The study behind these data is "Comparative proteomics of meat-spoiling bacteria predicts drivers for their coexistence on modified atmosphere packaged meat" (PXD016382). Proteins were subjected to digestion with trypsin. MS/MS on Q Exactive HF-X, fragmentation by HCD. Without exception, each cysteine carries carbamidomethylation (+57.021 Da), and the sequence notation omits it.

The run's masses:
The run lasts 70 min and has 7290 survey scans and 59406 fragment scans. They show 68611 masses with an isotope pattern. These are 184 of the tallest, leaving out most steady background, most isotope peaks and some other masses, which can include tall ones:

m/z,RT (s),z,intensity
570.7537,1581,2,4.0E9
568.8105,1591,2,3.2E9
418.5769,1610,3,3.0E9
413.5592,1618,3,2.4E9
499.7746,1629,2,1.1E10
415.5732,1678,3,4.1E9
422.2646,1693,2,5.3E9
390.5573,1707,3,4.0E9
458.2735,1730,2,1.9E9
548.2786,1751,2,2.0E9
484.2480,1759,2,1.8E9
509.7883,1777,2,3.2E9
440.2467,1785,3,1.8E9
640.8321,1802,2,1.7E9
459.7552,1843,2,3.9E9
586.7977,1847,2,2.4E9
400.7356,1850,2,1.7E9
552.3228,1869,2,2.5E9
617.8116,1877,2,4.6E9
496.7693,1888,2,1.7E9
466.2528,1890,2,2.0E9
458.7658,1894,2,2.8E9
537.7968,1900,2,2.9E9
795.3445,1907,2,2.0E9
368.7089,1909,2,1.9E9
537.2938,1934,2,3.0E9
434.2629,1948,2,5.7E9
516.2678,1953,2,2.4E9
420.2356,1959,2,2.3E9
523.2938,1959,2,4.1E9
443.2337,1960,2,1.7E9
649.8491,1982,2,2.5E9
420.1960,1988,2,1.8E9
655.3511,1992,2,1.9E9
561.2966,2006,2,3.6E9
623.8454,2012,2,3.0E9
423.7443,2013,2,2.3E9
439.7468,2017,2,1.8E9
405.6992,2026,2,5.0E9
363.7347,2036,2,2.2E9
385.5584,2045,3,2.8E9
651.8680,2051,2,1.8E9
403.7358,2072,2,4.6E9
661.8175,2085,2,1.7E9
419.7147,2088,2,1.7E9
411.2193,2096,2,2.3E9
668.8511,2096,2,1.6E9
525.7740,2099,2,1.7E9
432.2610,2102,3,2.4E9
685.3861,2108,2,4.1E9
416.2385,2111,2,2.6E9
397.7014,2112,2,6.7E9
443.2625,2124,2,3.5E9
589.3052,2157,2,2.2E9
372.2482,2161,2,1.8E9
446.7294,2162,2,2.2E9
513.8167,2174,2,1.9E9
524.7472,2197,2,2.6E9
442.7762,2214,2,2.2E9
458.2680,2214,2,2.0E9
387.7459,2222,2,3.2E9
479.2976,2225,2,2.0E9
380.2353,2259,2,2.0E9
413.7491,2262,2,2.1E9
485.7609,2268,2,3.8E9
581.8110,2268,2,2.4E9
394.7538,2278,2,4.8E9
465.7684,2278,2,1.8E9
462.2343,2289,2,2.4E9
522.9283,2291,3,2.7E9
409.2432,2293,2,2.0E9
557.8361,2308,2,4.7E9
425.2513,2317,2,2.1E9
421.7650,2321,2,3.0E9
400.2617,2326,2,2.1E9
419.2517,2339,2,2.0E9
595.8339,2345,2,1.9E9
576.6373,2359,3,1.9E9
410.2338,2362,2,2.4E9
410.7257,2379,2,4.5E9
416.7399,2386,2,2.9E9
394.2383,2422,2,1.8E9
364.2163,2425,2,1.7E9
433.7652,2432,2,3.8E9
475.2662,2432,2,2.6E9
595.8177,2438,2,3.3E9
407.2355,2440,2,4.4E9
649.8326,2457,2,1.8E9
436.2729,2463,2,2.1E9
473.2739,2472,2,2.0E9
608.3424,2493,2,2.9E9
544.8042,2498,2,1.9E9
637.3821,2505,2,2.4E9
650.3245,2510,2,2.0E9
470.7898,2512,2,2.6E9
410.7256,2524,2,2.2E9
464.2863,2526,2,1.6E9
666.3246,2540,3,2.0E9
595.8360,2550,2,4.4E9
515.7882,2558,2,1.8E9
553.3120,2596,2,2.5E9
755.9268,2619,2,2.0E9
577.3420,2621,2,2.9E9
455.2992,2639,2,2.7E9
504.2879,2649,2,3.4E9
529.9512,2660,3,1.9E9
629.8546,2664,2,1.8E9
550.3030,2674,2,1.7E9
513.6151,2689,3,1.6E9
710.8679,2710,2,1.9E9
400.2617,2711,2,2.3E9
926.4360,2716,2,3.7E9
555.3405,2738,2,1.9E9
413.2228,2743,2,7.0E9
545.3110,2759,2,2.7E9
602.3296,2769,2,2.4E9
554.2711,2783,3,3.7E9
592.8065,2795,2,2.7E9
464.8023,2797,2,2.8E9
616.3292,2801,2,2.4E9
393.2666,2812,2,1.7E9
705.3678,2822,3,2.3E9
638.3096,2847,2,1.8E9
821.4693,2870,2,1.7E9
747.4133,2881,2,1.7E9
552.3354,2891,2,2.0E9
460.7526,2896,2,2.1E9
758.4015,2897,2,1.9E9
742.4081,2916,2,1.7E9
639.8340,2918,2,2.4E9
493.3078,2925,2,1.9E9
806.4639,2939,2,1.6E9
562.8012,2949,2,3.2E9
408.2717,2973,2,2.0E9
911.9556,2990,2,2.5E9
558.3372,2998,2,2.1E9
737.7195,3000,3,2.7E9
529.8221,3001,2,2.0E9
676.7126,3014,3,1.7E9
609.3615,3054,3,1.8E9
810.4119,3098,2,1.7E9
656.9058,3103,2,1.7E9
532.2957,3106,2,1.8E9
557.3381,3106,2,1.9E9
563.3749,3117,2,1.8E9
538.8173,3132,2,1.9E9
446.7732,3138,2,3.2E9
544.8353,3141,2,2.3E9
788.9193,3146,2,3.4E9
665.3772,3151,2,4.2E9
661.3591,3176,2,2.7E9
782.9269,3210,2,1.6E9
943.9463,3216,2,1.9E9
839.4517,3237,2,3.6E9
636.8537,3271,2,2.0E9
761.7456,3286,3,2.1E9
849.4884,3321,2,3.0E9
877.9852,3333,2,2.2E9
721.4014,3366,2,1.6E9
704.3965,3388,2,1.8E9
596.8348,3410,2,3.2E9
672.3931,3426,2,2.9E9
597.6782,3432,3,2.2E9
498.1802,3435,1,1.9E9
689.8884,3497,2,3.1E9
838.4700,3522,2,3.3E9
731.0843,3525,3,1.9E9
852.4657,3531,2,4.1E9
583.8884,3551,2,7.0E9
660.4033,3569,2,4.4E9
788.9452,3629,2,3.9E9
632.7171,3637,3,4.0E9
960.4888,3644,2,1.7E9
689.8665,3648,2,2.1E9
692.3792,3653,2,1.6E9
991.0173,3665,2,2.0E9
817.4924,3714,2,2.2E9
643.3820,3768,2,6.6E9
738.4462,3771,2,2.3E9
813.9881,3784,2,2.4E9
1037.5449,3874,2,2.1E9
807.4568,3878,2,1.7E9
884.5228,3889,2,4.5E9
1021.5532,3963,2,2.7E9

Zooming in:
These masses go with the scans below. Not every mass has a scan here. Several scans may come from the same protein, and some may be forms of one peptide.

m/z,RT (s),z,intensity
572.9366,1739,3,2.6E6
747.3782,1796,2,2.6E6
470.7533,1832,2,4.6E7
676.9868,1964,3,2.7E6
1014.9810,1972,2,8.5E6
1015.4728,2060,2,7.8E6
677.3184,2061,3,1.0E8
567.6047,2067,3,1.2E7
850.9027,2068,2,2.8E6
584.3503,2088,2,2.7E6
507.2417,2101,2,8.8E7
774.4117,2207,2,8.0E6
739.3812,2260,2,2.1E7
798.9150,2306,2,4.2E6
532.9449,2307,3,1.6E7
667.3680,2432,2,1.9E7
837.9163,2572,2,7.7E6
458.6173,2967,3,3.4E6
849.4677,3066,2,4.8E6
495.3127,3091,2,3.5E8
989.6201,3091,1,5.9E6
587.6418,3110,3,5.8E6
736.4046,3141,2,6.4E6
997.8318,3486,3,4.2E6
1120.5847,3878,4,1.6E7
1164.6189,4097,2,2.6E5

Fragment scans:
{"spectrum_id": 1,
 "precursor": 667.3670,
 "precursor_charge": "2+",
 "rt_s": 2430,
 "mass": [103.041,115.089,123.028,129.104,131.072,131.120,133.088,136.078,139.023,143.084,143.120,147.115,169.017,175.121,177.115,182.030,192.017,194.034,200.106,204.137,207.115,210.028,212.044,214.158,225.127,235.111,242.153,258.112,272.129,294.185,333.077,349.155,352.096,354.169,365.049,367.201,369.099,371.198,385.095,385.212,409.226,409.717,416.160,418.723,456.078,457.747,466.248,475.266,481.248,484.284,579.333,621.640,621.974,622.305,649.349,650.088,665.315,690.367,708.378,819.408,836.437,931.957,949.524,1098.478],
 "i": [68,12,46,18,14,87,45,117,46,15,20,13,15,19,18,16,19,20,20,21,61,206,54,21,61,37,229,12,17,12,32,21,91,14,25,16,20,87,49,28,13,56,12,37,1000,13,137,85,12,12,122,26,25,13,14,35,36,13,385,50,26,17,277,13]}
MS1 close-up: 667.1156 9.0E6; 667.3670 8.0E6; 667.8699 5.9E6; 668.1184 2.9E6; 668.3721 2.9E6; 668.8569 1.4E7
Assignments: none
Peptide call: unassigned

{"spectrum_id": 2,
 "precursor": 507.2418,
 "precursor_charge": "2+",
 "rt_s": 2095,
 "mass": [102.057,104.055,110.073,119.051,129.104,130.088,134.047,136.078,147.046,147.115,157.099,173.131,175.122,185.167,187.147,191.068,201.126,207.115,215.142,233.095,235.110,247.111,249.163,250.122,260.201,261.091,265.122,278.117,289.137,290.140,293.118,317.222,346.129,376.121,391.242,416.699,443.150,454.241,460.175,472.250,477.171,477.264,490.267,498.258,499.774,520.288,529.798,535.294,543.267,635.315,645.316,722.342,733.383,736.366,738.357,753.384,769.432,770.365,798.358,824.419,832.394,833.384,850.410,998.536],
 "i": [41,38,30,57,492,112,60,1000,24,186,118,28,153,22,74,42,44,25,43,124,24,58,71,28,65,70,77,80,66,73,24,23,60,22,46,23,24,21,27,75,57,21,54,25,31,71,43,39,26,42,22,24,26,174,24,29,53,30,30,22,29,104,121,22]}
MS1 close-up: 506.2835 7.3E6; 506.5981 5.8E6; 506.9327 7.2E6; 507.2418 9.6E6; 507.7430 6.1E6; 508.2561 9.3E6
Assignments: 147.12 -> y1, 260.20 -> y2, 391.24 -> y3, 520.29 -> y4, 635.32 -> y5, 736.37 -> y6, 850.41 -> y7, 278.12 -> b2, 129.10 -> y1-H2O, 130.09 -> y1-NH3, 832.39 -> y7-H2O, 833.38 -> y7-NH3, 416.70 -> y7-H2O(2+), 261.09 -> b2-NH3, 477.17 -> b4-NH3, 250.12 -> a2, 346.13 -> int. TDE, 376.12 -> int. DEM, 460.18 -> int. NTDE, 102.06 -> immonium E, 104.06 -> immonium M, 136.08 -> immonium Y
Peptide call: YNTDEMIK (confident, 99%)

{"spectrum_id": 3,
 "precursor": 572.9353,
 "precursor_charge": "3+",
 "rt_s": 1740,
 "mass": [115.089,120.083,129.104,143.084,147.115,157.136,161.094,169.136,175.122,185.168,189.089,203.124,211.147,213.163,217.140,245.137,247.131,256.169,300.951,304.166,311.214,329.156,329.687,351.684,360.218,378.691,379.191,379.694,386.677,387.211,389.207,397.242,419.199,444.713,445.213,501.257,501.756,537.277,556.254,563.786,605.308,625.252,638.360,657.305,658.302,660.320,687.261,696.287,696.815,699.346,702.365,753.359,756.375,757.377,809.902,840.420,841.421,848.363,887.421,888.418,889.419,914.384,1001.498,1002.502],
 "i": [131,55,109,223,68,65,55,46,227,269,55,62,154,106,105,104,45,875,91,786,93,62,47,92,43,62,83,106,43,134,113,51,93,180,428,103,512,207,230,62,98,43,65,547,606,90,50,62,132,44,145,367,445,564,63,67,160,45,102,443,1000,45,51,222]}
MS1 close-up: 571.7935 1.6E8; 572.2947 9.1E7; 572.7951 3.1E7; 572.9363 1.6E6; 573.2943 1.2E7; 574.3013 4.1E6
Assignments: 147.12 -> y1, 605.31 -> y5, 702.37 -> y6, 351.68 -> y6(2+), 189.09 -> b2, 687.26 -> b7, 914.38 -> b9, 129.10 -> y1-H2O, 638.36 -> y6-CH4SO, 161.09 -> a2
Peptide call: TSGSHGCINTPPDVM(+15.99)K (fairly confident, 90%)
Probable co-eluting peptide: AAIMVTHDER [z=2] - 143.08 -> b2, 175.12 -> y1, 256.17 -> b3, 304.17 -> y2, 387.21 -> b4, 556.25 -> y4, 657.31 -> y5, 756.38 -> y6, 887.42 -> y7

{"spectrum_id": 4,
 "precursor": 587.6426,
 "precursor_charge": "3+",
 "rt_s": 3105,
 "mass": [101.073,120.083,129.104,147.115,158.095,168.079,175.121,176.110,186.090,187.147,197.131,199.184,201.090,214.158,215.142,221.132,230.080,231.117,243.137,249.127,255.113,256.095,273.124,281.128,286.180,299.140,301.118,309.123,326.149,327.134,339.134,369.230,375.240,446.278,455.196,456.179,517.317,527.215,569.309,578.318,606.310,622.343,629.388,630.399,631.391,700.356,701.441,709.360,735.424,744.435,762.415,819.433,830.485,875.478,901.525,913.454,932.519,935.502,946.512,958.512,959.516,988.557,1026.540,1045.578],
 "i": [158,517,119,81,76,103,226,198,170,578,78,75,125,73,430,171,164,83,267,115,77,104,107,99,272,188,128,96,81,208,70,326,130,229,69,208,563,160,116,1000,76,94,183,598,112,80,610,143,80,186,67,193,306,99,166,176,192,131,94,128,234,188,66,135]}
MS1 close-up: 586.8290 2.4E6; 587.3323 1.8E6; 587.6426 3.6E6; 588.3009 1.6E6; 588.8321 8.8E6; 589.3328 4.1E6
Assignments: 147.12 -> y1, 709.36 -> y6, 913.45 -> y8, 1026.54 -> y9, 700.36 -> y13(2+), 249.13 -> b2, 129.10 -> y1-H2O, 231.12 -> b2-H2O, 221.13 -> a2, 101.07 -> immonium Q, 120.08 -> immonium F
Peptide call: FTLTGSQLGFN(+0.98)GDFKK (leaning, 75%)

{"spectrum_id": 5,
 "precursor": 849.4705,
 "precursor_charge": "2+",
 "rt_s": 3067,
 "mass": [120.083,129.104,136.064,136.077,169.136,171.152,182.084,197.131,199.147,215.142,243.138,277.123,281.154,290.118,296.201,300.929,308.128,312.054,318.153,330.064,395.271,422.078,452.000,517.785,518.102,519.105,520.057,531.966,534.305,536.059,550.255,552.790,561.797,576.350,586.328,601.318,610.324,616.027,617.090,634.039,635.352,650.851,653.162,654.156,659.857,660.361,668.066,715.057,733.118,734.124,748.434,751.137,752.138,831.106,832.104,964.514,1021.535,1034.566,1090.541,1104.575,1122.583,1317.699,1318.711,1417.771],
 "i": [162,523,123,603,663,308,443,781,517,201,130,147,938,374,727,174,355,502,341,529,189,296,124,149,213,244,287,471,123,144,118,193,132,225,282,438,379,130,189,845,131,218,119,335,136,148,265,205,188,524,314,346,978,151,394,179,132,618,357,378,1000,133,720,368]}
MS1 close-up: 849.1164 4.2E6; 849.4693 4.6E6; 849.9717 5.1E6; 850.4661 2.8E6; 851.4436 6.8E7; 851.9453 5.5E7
Assignments: 182.08 -> y1, 281.15 -> y2, 576.35 -> y5, 534.31 -> b4, 635.35 -> b5, 748.43 -> b6, 964.51 -> b8, 1021.54 -> b9, 1122.58 -> b10, 561.80 -> b10(2+), 610.32 -> b11(2+), 1318.71 -> b12, 659.86 -> b12(2+), 1417.77 -> b13, 1104.58 -> b10-H2O, 552.79 -> b10-H2O(2+), 601.32 -> b11-H2O(2+), 650.85 -> b12-H2O(2+), 296.20 -> int. PVV, 395.27 -> int. PVVV, 136.08 -> immonium Y, 660.36 -> b12(2+) iso1
Peptide call: KIYETISEGTPVVVY (confident, 99%)

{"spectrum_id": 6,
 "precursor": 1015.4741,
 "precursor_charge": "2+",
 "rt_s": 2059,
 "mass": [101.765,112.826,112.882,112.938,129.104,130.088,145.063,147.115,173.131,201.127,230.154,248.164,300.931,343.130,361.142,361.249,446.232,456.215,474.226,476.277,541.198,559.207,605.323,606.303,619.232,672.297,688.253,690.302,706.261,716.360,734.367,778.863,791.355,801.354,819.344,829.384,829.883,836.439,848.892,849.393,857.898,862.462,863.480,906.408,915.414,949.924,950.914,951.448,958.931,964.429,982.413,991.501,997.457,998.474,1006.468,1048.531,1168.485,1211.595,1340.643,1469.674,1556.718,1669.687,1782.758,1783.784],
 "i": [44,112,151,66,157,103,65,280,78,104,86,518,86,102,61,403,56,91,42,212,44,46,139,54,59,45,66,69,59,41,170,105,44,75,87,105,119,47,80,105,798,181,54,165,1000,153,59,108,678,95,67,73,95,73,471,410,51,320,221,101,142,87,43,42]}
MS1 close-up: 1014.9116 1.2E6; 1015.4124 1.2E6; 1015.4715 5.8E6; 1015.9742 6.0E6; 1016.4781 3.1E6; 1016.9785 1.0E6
Assignments: 147.12 -> y1, 248.16 -> y2, 361.25 -> y3, 476.28 -> y4, 605.32 -> y5, 734.37 -> y6, 862.46 -> y7, 991.50 -> y8, 1048.53 -> y9, 1211.60 -> y10, 606.30 -> y10(2+), 1340.64 -> y11, 1469.67 -> y12, 1556.72 -> y13, 778.86 -> y13(2+), 829.38 -> y14(2+), 857.90 -> y15(2+), 915.41 -> y16(2+), 958.93 -> y17(2+), 201.13 -> b2, 474.23 -> b5, 690.30 -> b7, 819.34 -> b8, 982.41 -> b9, 1168.49 -> b11, 1669.69 -> b15, 129.10 -> y1-H2O, 130.09 -> y1-NH3, 230.15 -> y2-H2O, 716.36 -> y6-H2O, 848.89 -> y15-H2O(2+), 849.39 -> y15-NH3(2+), 906.41 -> y16-H2O(2+), 949.92 -> y17-H2O(2+), 456.22 -> b5-H2O, 672.30 -> b7-H2O, 173.13 -> a2, 446.23 -> a5, 791.36 -> a8, 1006.47 -> p-H2O(2+), 361.14 -> int. SN(+0.98)GT, 829.88 -> y14(2+) iso1
Peptide call: ISN(+0.98)GTSEEYGEKEEDLTK (confident, 99%)

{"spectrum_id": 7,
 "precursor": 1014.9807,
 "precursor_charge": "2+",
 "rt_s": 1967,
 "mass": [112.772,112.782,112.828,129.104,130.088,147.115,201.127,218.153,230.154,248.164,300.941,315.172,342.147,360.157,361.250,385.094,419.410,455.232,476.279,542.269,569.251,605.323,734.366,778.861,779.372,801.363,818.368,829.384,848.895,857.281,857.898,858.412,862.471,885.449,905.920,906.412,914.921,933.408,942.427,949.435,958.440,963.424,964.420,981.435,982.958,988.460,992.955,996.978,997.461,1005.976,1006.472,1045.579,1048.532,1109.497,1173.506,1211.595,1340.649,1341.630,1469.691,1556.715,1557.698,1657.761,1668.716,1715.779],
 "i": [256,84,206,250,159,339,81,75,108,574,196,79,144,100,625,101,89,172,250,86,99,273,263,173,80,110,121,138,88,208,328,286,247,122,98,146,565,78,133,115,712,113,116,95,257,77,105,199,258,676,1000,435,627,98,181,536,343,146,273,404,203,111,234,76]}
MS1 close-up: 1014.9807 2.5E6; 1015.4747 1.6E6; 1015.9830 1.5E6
Against scan 6, this peptide measures about 0.99 Da lighter. Shared peaks include scan 6's y9, y10, y11, y12, y13, y13(2+), y14(2+) and y15(2+). Moved by the same mass, divided by the ion's charge: that scan's b8 to 818.37, b9 to 981.44, b15 to 1668.72, y16(2+) to 914.92, y17(2+) to 958.44.
Assignments: 147.12 -> y1, 248.16 -> y2, 361.25 -> y3, 476.28 -> y4, 605.32 -> y5, 734.37 -> y6, 862.47 -> y7, 1048.53 -> y9, 1211.60 -> y10, 1340.65 -> y11, 1469.69 -> y12, 1556.72 -> y13, 778.86 -> y13(2+), 1657.76 -> y14, 829.38 -> y14(2+), 857.90 -> y15(2+), 914.92 -> y16(2+), 958.44 -> y17(2+), 201.13 -> b2, 315.17 -> b3, 818.37 -> b8, 981.44 -> b9, 1668.72 -> b15, 129.10 -> y1-H2O, 130.09 -> y1-NH3, 230.15 -> y2-H2O, 848.90 -> y15-H2O(2+), 905.92 -> y16-H2O(2+), 906.41 -> y16-NH3(2+), 949.44 -> y17-H2O(2+), 455.23 -> b5-H2O, 542.27 -> b6-H2O, 963.42 -> b9-H2O, 933.41 -> b17-NH3(2+), 1005.98 -> p-H2O(2+), 1006.47 -> p-NH3(2+), 360.16 -> int. SNGT, 964.42 -> b9-H2O iso1
Peptide call: ISNGTSEEYGEKEEDLTK (confident, 99%)

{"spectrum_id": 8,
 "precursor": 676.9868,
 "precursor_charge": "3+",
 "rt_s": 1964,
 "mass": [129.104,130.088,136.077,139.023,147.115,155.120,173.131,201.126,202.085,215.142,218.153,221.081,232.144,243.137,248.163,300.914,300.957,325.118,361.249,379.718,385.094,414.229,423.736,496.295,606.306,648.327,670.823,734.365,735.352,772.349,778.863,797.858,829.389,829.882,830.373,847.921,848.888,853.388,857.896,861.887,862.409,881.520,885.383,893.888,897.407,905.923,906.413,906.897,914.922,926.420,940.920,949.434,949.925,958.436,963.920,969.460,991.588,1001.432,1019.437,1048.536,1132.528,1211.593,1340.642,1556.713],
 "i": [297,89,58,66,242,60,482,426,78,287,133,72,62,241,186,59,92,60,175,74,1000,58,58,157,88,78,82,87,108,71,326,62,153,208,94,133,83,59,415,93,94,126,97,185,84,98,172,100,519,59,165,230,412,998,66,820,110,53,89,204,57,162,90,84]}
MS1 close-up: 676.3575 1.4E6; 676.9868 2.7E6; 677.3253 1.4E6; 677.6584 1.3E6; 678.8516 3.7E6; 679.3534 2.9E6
The same neutral mass as scan 7, at another charge and at about the same time. Recurring here: that scan's y10, y11, y13, y13(2+), y14(2+), y15(2+), y16(2+) and y17(2+).
Assignments: 147.12 -> y1, 248.16 -> y2, 361.25 -> y3, 734.37 -> y6, 1048.54 -> y9, 1211.59 -> y10, 606.31 -> y10(2+), 1340.64 -> y11, 670.82 -> y11(2+), 735.35 -> y12(2+), 1556.71 -> y13, 778.86 -> y13(2+), 829.39 -> y14(2+), 857.90 -> y15(2+), 914.92 -> y16(2+), 958.44 -> y17(2+), 201.13 -> b2, 129.10 -> y1-H2O, 130.09 -> y1-NH3, 848.89 -> y15-H2O(2+), 905.92 -> y16-H2O(2+), 906.41 -> y16-NH3(2+), 949.43 -> y17-H2O(2+), 949.93 -> y17-NH3(2+), 173.13 -> a2, 202.09 -> int. SN, 215.14 -> int. LT, 136.08 -> immonium Y
Peptide call: ISNGTSEEYGEKEEDLTK (confident, 99%)

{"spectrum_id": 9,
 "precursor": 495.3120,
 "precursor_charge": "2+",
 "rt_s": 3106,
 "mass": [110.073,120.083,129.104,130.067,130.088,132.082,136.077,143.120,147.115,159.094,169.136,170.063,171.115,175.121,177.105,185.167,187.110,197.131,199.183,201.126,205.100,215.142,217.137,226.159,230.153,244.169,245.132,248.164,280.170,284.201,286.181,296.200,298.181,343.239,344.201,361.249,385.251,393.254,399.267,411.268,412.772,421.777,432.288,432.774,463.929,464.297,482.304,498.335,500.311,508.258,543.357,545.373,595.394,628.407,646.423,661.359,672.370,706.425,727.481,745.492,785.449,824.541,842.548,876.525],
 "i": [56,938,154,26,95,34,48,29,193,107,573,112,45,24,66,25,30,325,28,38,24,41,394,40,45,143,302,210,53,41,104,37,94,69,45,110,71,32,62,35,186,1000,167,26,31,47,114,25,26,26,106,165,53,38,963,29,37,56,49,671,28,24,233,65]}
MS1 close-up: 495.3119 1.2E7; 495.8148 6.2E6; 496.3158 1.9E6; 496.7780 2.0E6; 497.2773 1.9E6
Assignments: 147.12 -> y1, 248.16 -> y2, 361.25 -> y3, 432.29 -> y4, 545.37 -> y5, 646.42 -> y6, 745.49 -> y7, 842.55 -> y8, 421.78 -> y8(2+), 245.13 -> b2, 344.20 -> b3, 129.10 -> y1-H2O, 130.09 -> y1-NH3, 230.15 -> y2-H2O, 343.24 -> y3-H2O, 628.41 -> y6-H2O, 727.48 -> y7-H2O, 824.54 -> y8-H2O, 412.77 -> y8-H2O(2+), 217.14 -> a2, 169.14 -> int. PV-CO, 197.13 -> int. PV, 201.13 -> int. VT, 215.14 -> int. TI, 280.17 -> int. PVT-H2O, 286.18 -> int. TIA, 298.18 -> int. PVT, 385.25 -> int. VTIA, 399.27 -> int. TIAL, 411.27 -> int. PVTI, 482.30 -> int. PVTIA, 595.39 -> int. PVTIAL, 120.08 -> immonium F
Peptide call: FPVTIALTK (confident, 99%)

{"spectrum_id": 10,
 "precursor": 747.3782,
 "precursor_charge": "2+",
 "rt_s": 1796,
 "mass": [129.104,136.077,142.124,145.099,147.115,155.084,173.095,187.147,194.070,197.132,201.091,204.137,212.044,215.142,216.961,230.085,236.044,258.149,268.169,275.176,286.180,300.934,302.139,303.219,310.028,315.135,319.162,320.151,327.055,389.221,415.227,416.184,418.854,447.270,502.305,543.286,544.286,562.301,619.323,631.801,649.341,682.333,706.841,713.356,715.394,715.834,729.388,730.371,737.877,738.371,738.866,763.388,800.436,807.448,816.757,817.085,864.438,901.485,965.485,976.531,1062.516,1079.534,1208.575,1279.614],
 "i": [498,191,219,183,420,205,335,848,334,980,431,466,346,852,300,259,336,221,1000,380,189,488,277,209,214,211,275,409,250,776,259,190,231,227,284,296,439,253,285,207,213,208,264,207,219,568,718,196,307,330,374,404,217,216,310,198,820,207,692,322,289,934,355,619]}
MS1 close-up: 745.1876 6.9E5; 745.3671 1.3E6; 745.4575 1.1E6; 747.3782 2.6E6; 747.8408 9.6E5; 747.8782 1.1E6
Assignments: 147.12 -> y1, 275.18 -> y2, 389.22 -> y3, 502.31 -> y4, 649.34 -> y5, 763.39 -> y6, 864.44 -> y7, 965.49 -> y8, 1079.53 -> y9, 1208.58 -> y10, 1279.61 -> y11, 215.14 -> b2, 286.18 -> b3, 415.23 -> b4, 129.10 -> y1-H2O, 258.15 -> y2-NH3, 800.44 -> y7-CH4SO, 901.49 -> y8-CH4SO, 631.80 -> y11-NH3(2+), 197.13 -> b2-H2O, 268.17 -> b3-H2O, 713.36 -> b7-H2O, 187.15 -> a2, 738.37 -> p-H2O(2+), 738.87 -> p-NH3(2+), 145.10 -> int. TA-CO, 155.08 -> int. TA-H2O, 173.10 -> int. TA, 201.09 -> int. AE, 302.14 -> int. TAE, 315.14 -> int. AEN, 416.18 -> int. TAEN
Peptide call: ITAENTTNM(+15.99)LNQK (confident, 99%)

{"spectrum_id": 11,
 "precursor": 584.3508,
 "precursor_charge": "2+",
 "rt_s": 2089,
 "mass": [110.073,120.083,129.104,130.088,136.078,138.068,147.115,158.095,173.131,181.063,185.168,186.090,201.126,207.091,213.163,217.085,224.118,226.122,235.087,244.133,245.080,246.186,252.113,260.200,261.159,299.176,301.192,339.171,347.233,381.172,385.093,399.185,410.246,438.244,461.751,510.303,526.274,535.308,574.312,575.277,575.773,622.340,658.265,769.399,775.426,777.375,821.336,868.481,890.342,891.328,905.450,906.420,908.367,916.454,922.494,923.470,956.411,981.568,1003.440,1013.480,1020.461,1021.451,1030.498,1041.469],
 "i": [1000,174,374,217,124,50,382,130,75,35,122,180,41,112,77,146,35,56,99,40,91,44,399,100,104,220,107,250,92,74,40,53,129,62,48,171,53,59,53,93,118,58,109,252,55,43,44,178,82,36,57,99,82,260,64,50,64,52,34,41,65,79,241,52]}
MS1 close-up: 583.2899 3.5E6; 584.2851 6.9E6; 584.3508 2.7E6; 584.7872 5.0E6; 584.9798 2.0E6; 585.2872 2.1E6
Assignments: none
Peptide call: no confident match

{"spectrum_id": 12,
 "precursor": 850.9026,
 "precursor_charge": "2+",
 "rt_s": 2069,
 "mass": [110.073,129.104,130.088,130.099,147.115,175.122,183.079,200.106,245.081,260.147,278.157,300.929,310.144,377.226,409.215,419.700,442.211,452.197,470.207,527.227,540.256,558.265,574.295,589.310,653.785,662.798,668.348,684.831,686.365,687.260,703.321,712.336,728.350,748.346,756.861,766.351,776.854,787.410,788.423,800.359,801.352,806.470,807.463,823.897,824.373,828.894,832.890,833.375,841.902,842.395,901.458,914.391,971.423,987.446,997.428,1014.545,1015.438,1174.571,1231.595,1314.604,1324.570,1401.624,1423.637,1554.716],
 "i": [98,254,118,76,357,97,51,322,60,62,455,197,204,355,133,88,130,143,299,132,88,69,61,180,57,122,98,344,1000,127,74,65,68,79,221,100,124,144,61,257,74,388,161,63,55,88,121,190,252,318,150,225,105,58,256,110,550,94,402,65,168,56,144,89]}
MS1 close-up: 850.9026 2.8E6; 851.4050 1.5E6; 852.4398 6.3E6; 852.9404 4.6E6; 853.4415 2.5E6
Against scan 3, the neutral mass is about 15.99 Da lighter. Shared peaks include scan 3's b7, b9 and y1. Moved by the same mass: that scan's y5 to 589.31, y6 to 686.37.
Assignments: 147.12 -> y1, 278.16 -> y2, 377.23 -> y3, 589.31 -> y5, 686.37 -> y6, 787.41 -> y7, 901.46 -> y8, 1014.55 -> y9, 1174.57 -> y10, 1231.60 -> y11, 684.83 -> y12(2+), 728.35 -> y13(2+), 756.86 -> y14(2+), 470.21 -> b5, 527.23 -> b6, 687.26 -> b7, 914.39 -> b9, 1015.44 -> b10, 1324.57 -> b13, 662.80 -> b13(2+), 1423.64 -> b14, 129.10 -> y1-H2O, 130.09 -> y1-NH3, 260.15 -> y2-H2O, 668.35 -> y6-H2O, 748.35 -> y14-NH3(2+), 452.20 -> b5-H2O, 997.43 -> b10-H2O, 653.79 -> b13-H2O(2+), 703.32 -> b14-H2O(2+), 442.21 -> a5, 987.45 -> a10, 841.90 -> p-H2O(2+), 842.40 -> p-NH3(2+), 310.14 -> int. PPD, 409.22 -> int. PPDV, 540.26 -> int. PPDVM, 110.07 -> immonium H
Peptide call: TSGSHGCINTPPDVMK (confident, 99%)

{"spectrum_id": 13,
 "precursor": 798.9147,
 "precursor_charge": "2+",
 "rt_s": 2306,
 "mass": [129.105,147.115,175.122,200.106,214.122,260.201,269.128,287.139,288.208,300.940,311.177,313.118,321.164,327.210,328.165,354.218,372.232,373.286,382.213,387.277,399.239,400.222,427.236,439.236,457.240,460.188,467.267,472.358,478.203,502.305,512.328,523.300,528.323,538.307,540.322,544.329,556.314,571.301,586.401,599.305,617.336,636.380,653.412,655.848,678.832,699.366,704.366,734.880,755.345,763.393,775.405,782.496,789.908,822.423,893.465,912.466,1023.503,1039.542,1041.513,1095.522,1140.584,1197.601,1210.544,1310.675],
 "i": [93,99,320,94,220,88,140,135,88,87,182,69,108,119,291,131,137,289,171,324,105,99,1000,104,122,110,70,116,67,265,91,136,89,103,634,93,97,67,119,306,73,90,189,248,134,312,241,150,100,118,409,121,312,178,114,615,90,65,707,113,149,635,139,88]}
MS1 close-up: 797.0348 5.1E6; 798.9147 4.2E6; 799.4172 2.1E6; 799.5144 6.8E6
Assignments: 175.12 -> y1, 288.21 -> y2, 387.28 -> y3, 502.31 -> y4, 617.34 -> y5, 704.37 -> y6, 775.41 -> y7, 912.47 -> y8, 1041.51 -> y9, 1140.58 -> y10, 1197.60 -> y11, 599.31 -> y11(2+), 1310.68 -> y12, 655.85 -> y12(2+), 699.37 -> y13(2+), 734.88 -> y14(2+), 763.39 -> y15(2+), 200.11 -> b3, 287.14 -> b4, 400.22 -> b5, 556.31 -> b7, 822.42 -> b9, 893.47 -> b10, 1095.52 -> b12, 1210.54 -> b13, 1023.50 -> y9-H2O, 269.13 -> b4-H2O, 382.21 -> b5-H2O, 439.24 -> b6-H2O, 538.31 -> b7-H2O, 372.23 -> a5, 528.32 -> a7, 789.91 -> p-H2O(2+)
Peptide call: AGASLGVEHASDDVIR (confident, 99%)

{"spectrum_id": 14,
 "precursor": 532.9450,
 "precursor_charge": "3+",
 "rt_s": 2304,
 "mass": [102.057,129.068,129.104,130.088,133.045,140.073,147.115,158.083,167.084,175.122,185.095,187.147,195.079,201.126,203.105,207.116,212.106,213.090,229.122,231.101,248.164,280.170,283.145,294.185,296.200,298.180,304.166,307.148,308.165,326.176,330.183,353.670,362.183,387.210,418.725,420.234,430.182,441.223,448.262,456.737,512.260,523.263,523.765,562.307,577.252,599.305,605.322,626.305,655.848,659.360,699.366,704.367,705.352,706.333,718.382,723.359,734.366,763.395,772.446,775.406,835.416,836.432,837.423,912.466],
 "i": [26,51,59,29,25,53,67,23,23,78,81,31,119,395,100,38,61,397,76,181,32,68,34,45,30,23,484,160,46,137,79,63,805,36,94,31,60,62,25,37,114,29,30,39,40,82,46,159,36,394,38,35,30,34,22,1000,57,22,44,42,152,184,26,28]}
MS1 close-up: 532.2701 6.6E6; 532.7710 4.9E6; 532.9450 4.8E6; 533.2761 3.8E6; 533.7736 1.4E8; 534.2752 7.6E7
Same neutral mass as scan 13, in a different charge state and at about the same time. The peaks in common include that scan's y1, y6, y7, y8, y11(2+), y12(2+), y13(2+) and y15(2+).
Assignments: 175.12 -> y1, 704.37 -> y6, 775.41 -> y7, 912.47 -> y8, 456.74 -> y8(2+), 599.31 -> y11(2+), 655.85 -> y12(2+), 699.37 -> y13(2+), 763.40 -> y15(2+), 129.07 -> b2, 102.06 -> immonium E
Peptide call: AGASLGVEHASDDVIR (fairly confident, 90%)
Probable co-eluting peptide: ETLPNAM(+15.99)FK [z=2] - 147.12 -> y1, 231.10 -> b2, 294.19 -> y2, 441.22 -> y3, 512.26 -> y4, 626.31 -> y5, 723.36 -> y6

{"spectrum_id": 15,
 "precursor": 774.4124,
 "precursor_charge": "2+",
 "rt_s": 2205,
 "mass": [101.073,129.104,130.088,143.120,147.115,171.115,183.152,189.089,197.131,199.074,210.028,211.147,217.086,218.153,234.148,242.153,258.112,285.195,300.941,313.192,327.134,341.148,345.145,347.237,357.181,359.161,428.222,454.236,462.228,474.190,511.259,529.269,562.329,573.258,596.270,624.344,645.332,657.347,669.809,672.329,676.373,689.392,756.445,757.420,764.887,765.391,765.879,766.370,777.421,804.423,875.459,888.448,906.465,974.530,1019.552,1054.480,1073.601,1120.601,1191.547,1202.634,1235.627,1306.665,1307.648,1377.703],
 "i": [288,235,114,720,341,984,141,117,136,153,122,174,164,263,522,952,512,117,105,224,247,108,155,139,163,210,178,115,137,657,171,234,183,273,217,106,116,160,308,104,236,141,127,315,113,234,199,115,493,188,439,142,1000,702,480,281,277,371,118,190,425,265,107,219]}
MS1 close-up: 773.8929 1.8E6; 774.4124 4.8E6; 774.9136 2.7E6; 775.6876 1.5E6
Assignments: 147.12 -> y1, 234.15 -> y2, 347.24 -> y3, 562.33 -> y6, 676.37 -> y7, 777.42 -> y8, 906.47 -> y9, 1019.55 -> y10, 1120.60 -> y11, 1235.63 -> y12, 1306.67 -> y13, 1377.70 -> y14, 171.12 -> b2, 242.15 -> b3, 313.19 -> b4, 428.22 -> b5, 529.27 -> b6, 129.10 -> y1-H2O, 130.09 -> y1-NH3, 888.45 -> y9-H2O, 511.26 -> b6-H2O, 624.34 -> b7-H2O, 143.12 -> a2, 285.20 -> a4, 189.09 -> int. DT-CO, 199.07 -> int. DT-H2O, 217.09 -> int. DT, 258.11 -> int. AAD, 327.13 -> int. ETN-H2O, 345.15 -> int. ETN, 357.18 -> int. VAAD, 359.16 -> int. AADT
Peptide call: AVAADTIETNGSAISK (confident, 99%)

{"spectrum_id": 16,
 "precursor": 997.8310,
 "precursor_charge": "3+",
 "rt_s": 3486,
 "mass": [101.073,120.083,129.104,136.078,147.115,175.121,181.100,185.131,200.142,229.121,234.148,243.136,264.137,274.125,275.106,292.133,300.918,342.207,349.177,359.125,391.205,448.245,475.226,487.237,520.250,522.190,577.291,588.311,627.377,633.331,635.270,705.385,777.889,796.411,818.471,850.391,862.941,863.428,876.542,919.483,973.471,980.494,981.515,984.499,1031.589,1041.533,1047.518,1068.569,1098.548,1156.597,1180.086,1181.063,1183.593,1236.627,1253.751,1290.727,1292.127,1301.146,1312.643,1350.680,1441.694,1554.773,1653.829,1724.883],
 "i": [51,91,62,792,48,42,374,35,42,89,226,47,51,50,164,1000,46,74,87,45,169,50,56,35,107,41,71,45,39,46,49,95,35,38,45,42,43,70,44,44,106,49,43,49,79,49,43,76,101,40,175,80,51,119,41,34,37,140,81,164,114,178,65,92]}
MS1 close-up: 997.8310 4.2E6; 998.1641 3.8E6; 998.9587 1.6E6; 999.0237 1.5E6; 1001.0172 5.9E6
Assignments: 147.12 -> y1, 234.15 -> y2, 349.18 -> y3, 448.25 -> y4, 577.29 -> y5, 705.39 -> y6, 818.47 -> y7, 1068.57 -> y9, 1183.59 -> y10, 1312.64 -> y11, 1441.69 -> y12, 1554.77 -> y13, 777.89 -> y13(2+), 1653.83 -> y14, 1724.88 -> y15, 862.94 -> y15(2+), 919.48 -> y16(2+), 1041.53 -> y18(2+), 1098.55 -> y19(2+), 1180.09 -> y20(2+), 1236.63 -> y21(2+), 1301.15 -> y22(2+), 1350.68 -> y23(2+), 292.13 -> b2, 391.21 -> b3, 520.25 -> b4, 633.33 -> b5, 796.41 -> b6, 129.10 -> y1-H2O, 1292.13 -> y22-H2O(2+), 274.13 -> b2-H2O, 275.11 -> b2-NH3, 264.14 -> a2, 185.13 -> int. IA, 229.12 -> int. VE, 243.14 -> int. EL, 342.21 -> int. VEL, 359.13 -> int. NDE, 522.19 -> int. YNDE, 101.07 -> immonium Q, 136.08 -> immonium Y
Peptide call: YQVELYNDEIAVLEEDSYIKEVDSK (confident, 99%)

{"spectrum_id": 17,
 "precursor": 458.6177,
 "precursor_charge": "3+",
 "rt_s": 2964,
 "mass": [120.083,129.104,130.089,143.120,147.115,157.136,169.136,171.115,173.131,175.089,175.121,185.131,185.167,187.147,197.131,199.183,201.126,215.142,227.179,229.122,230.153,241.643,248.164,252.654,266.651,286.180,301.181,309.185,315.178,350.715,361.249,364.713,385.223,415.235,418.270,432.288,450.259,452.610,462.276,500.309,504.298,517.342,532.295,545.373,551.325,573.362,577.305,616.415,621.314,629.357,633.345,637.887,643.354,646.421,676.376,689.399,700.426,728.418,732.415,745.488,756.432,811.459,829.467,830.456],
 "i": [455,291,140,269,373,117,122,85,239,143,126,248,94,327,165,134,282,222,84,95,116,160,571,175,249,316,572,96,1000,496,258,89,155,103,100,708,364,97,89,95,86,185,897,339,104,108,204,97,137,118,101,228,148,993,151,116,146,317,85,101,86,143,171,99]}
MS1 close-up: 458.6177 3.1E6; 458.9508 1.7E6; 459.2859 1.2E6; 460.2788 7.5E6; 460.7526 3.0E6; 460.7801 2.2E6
Against scan 9, the neutral mass is about 384.22 Da heavier. Shared peaks include scan 9's y1, y2, y3, y4, y5, y6 and y7. Shifted by that mass: that scan's b3 to 728.42 (b6 here).
Assignments: 147.12 -> y1, 248.16 -> y2, 361.25 -> y3, 432.29 -> y4, 545.37 -> y5, 646.42 -> y6, 745.49 -> y7, 573.36 -> y10(2+), 637.89 -> y11(2+), 229.12 -> b2, 385.22 -> b3, 532.30 -> b4, 266.65 -> b4(2+), 315.18 -> b5(2+), 728.42 -> b6, 364.71 -> b6(2+), 829.47 -> b7, 415.24 -> b7(2+), 129.10 -> y1-H2O, 130.09 -> y1-NH3, 230.15 -> y2-H2O, 811.46 -> b7-H2O, 201.13 -> a2, 504.30 -> a4, 700.43 -> a6, 452.61 -> p-H2O(3+), 157.14 -> int. IA-CO, 169.14 -> int. PV-CO, 185.13 -> int. IA, 187.15 -> int. TI-CO, 197.13 -> int. PV, 215.14 -> int. TI, 286.18 -> int. TIA, 500.31 -> int. RFPV, 120.08 -> immonium F
Peptide call: VERFPVTIALTK (confident, 99%)

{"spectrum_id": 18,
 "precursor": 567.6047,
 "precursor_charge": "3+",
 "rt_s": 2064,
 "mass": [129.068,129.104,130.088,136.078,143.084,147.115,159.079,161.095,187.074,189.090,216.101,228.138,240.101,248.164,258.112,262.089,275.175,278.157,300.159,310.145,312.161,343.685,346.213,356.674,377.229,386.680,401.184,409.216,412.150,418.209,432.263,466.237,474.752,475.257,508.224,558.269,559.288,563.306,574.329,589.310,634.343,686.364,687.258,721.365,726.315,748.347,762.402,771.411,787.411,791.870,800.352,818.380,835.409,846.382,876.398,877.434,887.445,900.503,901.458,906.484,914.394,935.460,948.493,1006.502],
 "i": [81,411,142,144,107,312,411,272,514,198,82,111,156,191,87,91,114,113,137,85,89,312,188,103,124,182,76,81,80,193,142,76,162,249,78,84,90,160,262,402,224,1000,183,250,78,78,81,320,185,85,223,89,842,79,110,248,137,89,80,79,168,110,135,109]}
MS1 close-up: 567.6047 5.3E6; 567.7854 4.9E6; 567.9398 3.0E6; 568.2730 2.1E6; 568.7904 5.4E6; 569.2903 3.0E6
Same neutral mass as scan 12, at another charge and at about the same time. Shared peaks include scan 12's b9, y1, y2, y3, y5, y6, y7 and y8.
Assignments: 147.12 -> y1, 278.16 -> y2, 377.23 -> y3, 589.31 -> y5, 686.36 -> y6, 343.69 -> y6(2+), 787.41 -> y7, 901.46 -> y8, 189.09 -> b2, 687.26 -> b7, 800.35 -> b8, 914.39 -> b9, 508.22 -> b10(2+), 129.10 -> y1-H2O, 130.09 -> y1-NH3, 748.35 -> y14-NH3(2+), 791.87 -> y15-NH3(2+), 161.10 -> a2, 310.15 -> int. PPD, 312.16 -> int. PDV, 409.22 -> int. PPDV
Peptide call: TSGSHGCINTPPDVMK (confident, 99%)
Probable co-eluting peptide: DAINM(+15.99)VEAGAK [z=2] - 187.07 -> b2, 275.18 -> y3, 300.16 -> b3, 346.21 -> y4, 475.26 -> y5, 574.33 -> y6, 721.37 -> y7, 835.41 -> y8, 948.49 -> y9

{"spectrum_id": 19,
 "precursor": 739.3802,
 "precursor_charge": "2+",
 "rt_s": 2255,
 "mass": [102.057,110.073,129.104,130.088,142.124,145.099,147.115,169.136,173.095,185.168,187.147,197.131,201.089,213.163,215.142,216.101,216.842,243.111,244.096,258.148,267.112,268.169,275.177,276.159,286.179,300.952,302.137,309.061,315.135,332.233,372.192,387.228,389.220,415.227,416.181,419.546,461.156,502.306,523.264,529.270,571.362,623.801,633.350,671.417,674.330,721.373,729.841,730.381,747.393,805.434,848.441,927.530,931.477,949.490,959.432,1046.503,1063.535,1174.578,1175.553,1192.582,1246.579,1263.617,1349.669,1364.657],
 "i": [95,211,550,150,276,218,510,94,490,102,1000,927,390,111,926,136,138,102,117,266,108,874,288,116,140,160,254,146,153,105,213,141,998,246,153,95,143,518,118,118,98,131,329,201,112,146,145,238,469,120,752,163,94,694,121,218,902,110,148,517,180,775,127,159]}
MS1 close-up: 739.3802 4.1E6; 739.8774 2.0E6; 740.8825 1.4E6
Against scan 10, the neutral mass is about 16.00 Da lighter. Recurring here: scan 10's b2, b3, b4, y1, y2, y3 and y4. Shifted by that mass: scan 10's y5 to 633.35, y6 to 747.39, y7 to 848.44, y8 to 949.49, y9 to 1063.54.
Assignments: 147.12 -> y1, 275.18 -> y2, 389.22 -> y3, 502.31 -> y4, 633.35 -> y5, 747.39 -> y6, 848.44 -> y7, 949.49 -> y8, 1063.54 -> y9, 1192.58 -> y10, 1263.62 -> y11, 1364.66 -> y12, 215.14 -> b2, 286.18 -> b3, 415.23 -> b4, 529.27 -> b5, 129.10 -> y1-H2O, 130.09 -> y1-NH3, 258.15 -> y2-NH3, 372.19 -> y3-NH3, 931.48 -> y8-H2O, 1046.50 -> y9-NH3, 523.26 -> y9-H2O(2+), 1174.58 -> y10-H2O, 1175.55 -> y10-NH3, 623.80 -> y11-NH3(2+), 674.33 -> y12-NH3(2+), 197.13 -> b2-H2O, 268.17 -> b3-H2O, 959.43 -> b9-NH3, 187.15 -> a2, 387.23 -> a4, 730.38 -> p-H2O(2+), 145.10 -> int. TA-CO, 173.10 -> int. TA, 201.09 -> int. AE, 216.10 -> int. NT, 243.11 -> int. NQ, 244.10 -> int. EN, 302.14 -> int. TAE, 315.14 -> int. AEN, 416.18 -> int. TAEN, 102.06 -> immonium E
Peptide call: ITAENTTNMLNQK (confident, 99%)

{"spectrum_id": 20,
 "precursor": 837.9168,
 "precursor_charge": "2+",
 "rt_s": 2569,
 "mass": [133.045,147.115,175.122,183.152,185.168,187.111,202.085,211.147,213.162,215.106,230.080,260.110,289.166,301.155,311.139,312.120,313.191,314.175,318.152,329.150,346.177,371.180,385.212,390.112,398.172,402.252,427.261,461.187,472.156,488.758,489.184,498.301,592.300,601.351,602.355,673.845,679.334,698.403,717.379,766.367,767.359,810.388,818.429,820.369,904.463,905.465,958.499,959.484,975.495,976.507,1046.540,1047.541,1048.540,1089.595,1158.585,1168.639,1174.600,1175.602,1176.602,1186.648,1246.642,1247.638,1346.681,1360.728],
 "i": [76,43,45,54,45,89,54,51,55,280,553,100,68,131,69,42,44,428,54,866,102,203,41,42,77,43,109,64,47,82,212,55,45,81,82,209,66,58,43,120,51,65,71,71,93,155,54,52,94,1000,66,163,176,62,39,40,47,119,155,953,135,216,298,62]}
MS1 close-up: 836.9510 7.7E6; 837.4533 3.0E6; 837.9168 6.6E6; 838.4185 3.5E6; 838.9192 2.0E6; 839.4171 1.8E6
Assignments: 147.12 -> y1, 592.30 -> y5, 679.33 -> y6, 766.37 -> y7, 976.51 -> y9, 488.76 -> y9(2+), 1089.60 -> y10, 1186.65 -> y11, 1346.68 -> y12, 673.85 -> y12(2+), 230.08 -> b2, 329.15 -> b3, 489.18 -> b4, 958.50 -> y9-H2O, 959.48 -> y9-NH3, 1168.64 -> y11-H2O, 311.14 -> b3-H2O, 312.12 -> b3-NH3, 472.16 -> b4-NH3, 202.09 -> a2, 301.16 -> a3, 461.19 -> a4, 183.15 -> int. PL-CO, 211.15 -> int. PL, 260.11 -> int. VC, 371.18 -> int. CPL, 385.21 -> int. PLSS, 133.05 -> immonium C(cam)
Peptide call: NDVCPLPLSSTENTK (confident, 99%)
Probable co-eluting peptide: DVVIAQAASTDAQINR [z=2] - 175.12 -> y1, 215.11 -> b2, 289.17 -> y2, 314.18 -> b3, 402.25 -> y3, 427.26 -> b4, 498.30 -> b5, 601.35 -> y5, 904.46 -> y8, 975.50 -> y9, 1046.54 -> y10, 1174.60 -> y11

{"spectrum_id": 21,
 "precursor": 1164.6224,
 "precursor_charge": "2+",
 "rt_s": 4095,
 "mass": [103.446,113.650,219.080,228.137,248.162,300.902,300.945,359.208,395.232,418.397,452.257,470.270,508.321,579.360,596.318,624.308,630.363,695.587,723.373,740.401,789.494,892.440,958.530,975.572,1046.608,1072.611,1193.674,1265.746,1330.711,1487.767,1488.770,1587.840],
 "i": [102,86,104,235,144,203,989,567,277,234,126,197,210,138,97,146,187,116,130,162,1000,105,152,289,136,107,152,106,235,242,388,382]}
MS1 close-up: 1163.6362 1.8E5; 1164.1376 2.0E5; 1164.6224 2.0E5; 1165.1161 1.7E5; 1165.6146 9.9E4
Assignments: 248.16 -> y2, 395.23 -> y3, 508.32 -> y4, 579.36 -> y5, 789.49 -> y7, 975.57 -> y8, 1046.61 -> y9, 1193.67 -> y10, 470.27 -> b5-H2O
Peptide call: TLTTAM(+15.99)ADQNAFAWPIALFTK selected as M+1 (fairly confident, 85%)

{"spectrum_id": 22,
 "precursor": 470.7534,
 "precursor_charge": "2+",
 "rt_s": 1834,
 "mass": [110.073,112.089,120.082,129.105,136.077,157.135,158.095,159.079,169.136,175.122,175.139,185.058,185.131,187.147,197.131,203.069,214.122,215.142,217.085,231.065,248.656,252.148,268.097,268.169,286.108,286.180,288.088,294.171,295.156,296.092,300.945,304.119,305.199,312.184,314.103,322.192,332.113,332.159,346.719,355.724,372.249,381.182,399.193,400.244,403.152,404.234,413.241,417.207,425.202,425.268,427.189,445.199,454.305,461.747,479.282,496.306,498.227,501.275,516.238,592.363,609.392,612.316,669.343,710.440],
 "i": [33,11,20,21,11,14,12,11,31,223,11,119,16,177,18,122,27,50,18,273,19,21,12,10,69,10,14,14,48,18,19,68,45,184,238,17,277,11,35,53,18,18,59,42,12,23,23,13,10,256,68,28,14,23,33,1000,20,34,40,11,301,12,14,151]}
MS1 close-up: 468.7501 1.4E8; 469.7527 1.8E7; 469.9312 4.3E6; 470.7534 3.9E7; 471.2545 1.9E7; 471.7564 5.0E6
Assignments: 175.12 -> y1, 312.18 -> y2, 425.27 -> y3, 496.31 -> y4, 248.66 -> y4(2+), 609.39 -> y5, 305.20 -> y5(2+), 710.44 -> y6, 355.72 -> y6(2+), 413.24 -> y7(2+), 231.07 -> b2, 332.11 -> b3, 445.20 -> b4, 516.24 -> b5, 158.10 -> y1-NH3, 294.17 -> y2-H2O, 295.16 -> y2-NH3, 479.28 -> y4-NH3, 592.36 -> y5-NH3, 346.72 -> y6-H2O(2+), 404.23 -> y7-H2O(2+), 314.10 -> b3-H2O, 427.19 -> b4-H2O, 498.23 -> b5-H2O, 203.07 -> a2, 304.12 -> a3, 417.21 -> a4, 461.75 -> p-H2O(2+), 157.14 -> int. IA-CO, 185.13 -> int. IA, 187.15 -> int. TI-CO, 197.13 -> int. TI-H2O, 215.14 -> int. TI, 217.09 -> int. DT, 268.17 -> int. TIA-H2O, 286.18 -> int. TIA, 322.19 -> int. AIH, 110.07 -> immonium H, 112.09 -> immonium R-NH3
Peptide call: DDTIAIHR (confident, 99%)

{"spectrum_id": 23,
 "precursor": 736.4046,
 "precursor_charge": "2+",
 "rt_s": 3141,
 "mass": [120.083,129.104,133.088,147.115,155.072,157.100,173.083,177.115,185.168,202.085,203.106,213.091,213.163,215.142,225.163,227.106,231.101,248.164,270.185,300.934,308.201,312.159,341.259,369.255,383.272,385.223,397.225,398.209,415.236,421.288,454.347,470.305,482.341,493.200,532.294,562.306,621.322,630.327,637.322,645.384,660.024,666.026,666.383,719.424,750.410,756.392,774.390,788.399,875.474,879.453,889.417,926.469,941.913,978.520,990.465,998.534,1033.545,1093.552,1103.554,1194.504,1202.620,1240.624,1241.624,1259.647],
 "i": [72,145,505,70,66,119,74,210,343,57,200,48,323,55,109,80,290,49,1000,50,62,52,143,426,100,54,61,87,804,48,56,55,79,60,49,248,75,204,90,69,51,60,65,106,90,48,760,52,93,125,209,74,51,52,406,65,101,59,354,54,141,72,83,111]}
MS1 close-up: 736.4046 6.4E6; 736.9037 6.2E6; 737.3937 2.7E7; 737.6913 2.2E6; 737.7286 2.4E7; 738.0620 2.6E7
Assignments: 147.12 -> y1, 415.24 -> y4, 562.31 -> y5, 774.39 -> y7, 889.42 -> y8, 990.47 -> y9, 1103.55 -> y10, 1202.62 -> y11, 157.10 -> b2, 270.19 -> b3, 369.26 -> b4, 482.34 -> b5, 397.23 -> y4-H2O, 398.21 -> y4-NH3, 129.10 -> a2, 341.26 -> a4, 454.35 -> a5, 185.17 -> int. VI-CO, 213.09 -> int. DP, 213.16 -> int. VI, 215.14 -> int. LT, 120.08 -> immonium F
Peptide call: GVIVLTDPDFPGNK (confident, 99%)
Probable co-eluting peptide: TEFDVELTSAGSSK [z=2] - 231.10 -> b2, 493.20 -> b4, 637.32 -> y7, 750.41 -> y8, 879.45 -> y9, 978.52 -> y10, 1093.55 -> y11, 1240.62 -> y12

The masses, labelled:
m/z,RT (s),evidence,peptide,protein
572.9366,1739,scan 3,TSGSHGCINTPPDVM(+15.99)K,"L,D-TPase catalytic domain-containing protein (A0A2X0QY02)"
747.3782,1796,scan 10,ITAENTTNM(+15.99)LNQK,"L,D-TPase catalytic domain-containing protein (A0A2X0QY02)"
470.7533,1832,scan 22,DDTIAIHR,rnmV
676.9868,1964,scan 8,ISNGTSEEYGEKEEDLTK,Bacteriocin transport accessory protein (A0A2X0S3K6)
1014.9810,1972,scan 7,ISNGTSEEYGEKEEDLTK,Bacteriocin transport accessory protein (A0A2X0S3K6)
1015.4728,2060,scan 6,ISN(+0.98)GTSEEYGEKEEDLTK,Bacteriocin transport accessory protein (A0A2X0S3K6)
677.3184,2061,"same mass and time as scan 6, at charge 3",ISN(+0.98)GTSEEYGEKEEDLTK,Bacteriocin transport accessory protein (A0A2X0S3K6)
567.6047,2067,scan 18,TSGSHGCINTPPDVMK,"L,D-TPase catalytic domain-containing protein (A0A2X0QY02)"
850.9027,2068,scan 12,TSGSHGCINTPPDVMK,"L,D-TPase catalytic domain-containing protein (A0A2X0QY02)"
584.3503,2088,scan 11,no label,-
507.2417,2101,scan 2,YNTDEMIK,Bacteriocin transport accessory protein (A0A2X0S3K6)
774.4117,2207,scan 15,AVAADTIETNGSAISK,rnmV
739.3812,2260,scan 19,ITAENTTNMLNQK,"L,D-TPase catalytic domain-containing protein (A0A2X0QY02)"
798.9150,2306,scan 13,AGASLGVEHASDDVIR,rnmV
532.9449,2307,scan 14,AGASLGVEHASDDVIR,rnmV
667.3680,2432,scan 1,no label,-
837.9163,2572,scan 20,NDVCPLPLSSTENTK,YcxB-like protein domain-containing protein (A0A2X0S337)
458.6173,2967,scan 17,VERFPVTIALTK,YcxB-like protein domain-containing protein (A0A2X0S337)
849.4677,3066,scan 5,KIYETISEGTPVVVY,"L,D-TPase catalytic domain-containing protein (A0A2X0QY02)"
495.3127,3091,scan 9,FPVTIALTK,YcxB-like protein domain-containing protein (A0A2X0S337)
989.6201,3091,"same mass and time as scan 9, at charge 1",FPVTIALTK,YcxB-like protein domain-containing protein (A0A2X0S337)
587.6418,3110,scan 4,FTLTGSQLGFN(+0.98)GDFKK (uncertain),"L,D-TPase catalytic domain-containing protein (A0A2X0QY02), if the peptide is right"
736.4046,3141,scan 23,GVIVLTDPDFPGNK,rnmV
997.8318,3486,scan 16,YQVELYNDEIAVLEEDSYIKEVDSK,Bacteriocin transport accessory protein (A0A2X0S3K6)
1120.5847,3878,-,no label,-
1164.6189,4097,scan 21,TLTTAM(+15.99)ADQNAFAWPIALFTK selected as M+1,"L,D-TPase catalytic domain-containing protein (A0A2X0QY02)"

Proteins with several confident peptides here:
- Scans 2, 6, 7, 8 and 16: 3 peptides of Bacteriocin transport accessory protein (BTBSAS_310005, A0A2X0S3K6). These scans cover residues 30-37, 58-82 and 158-175 of its 180 residues.
- Scans 3, 5, 10, 12, 18, 19 and 21: 4 peptides of L,D-TPase catalytic domain-containing protein (BTBSAS_40101, A0A2X0QY02). These scans cover residues 89-109, 112-124 and 424-454 of its 454 residues. Scan 4 may belong here too.
- Scans 9, 17 and 20: 3 peptides of YcxB-like protein domain-containing protein (BTBSAS_100010, A0A2X0S337). These scans cover residues 90-101 and 136-150 of its 174 residues.
- Scans 13, 14, 15, 22 and 23: 4 peptides of Ribonuclease M5 (rnmV, A0A1D2L0G5). These scans cover residues 13-36, 50-63 and 90-105 of its 187 residues.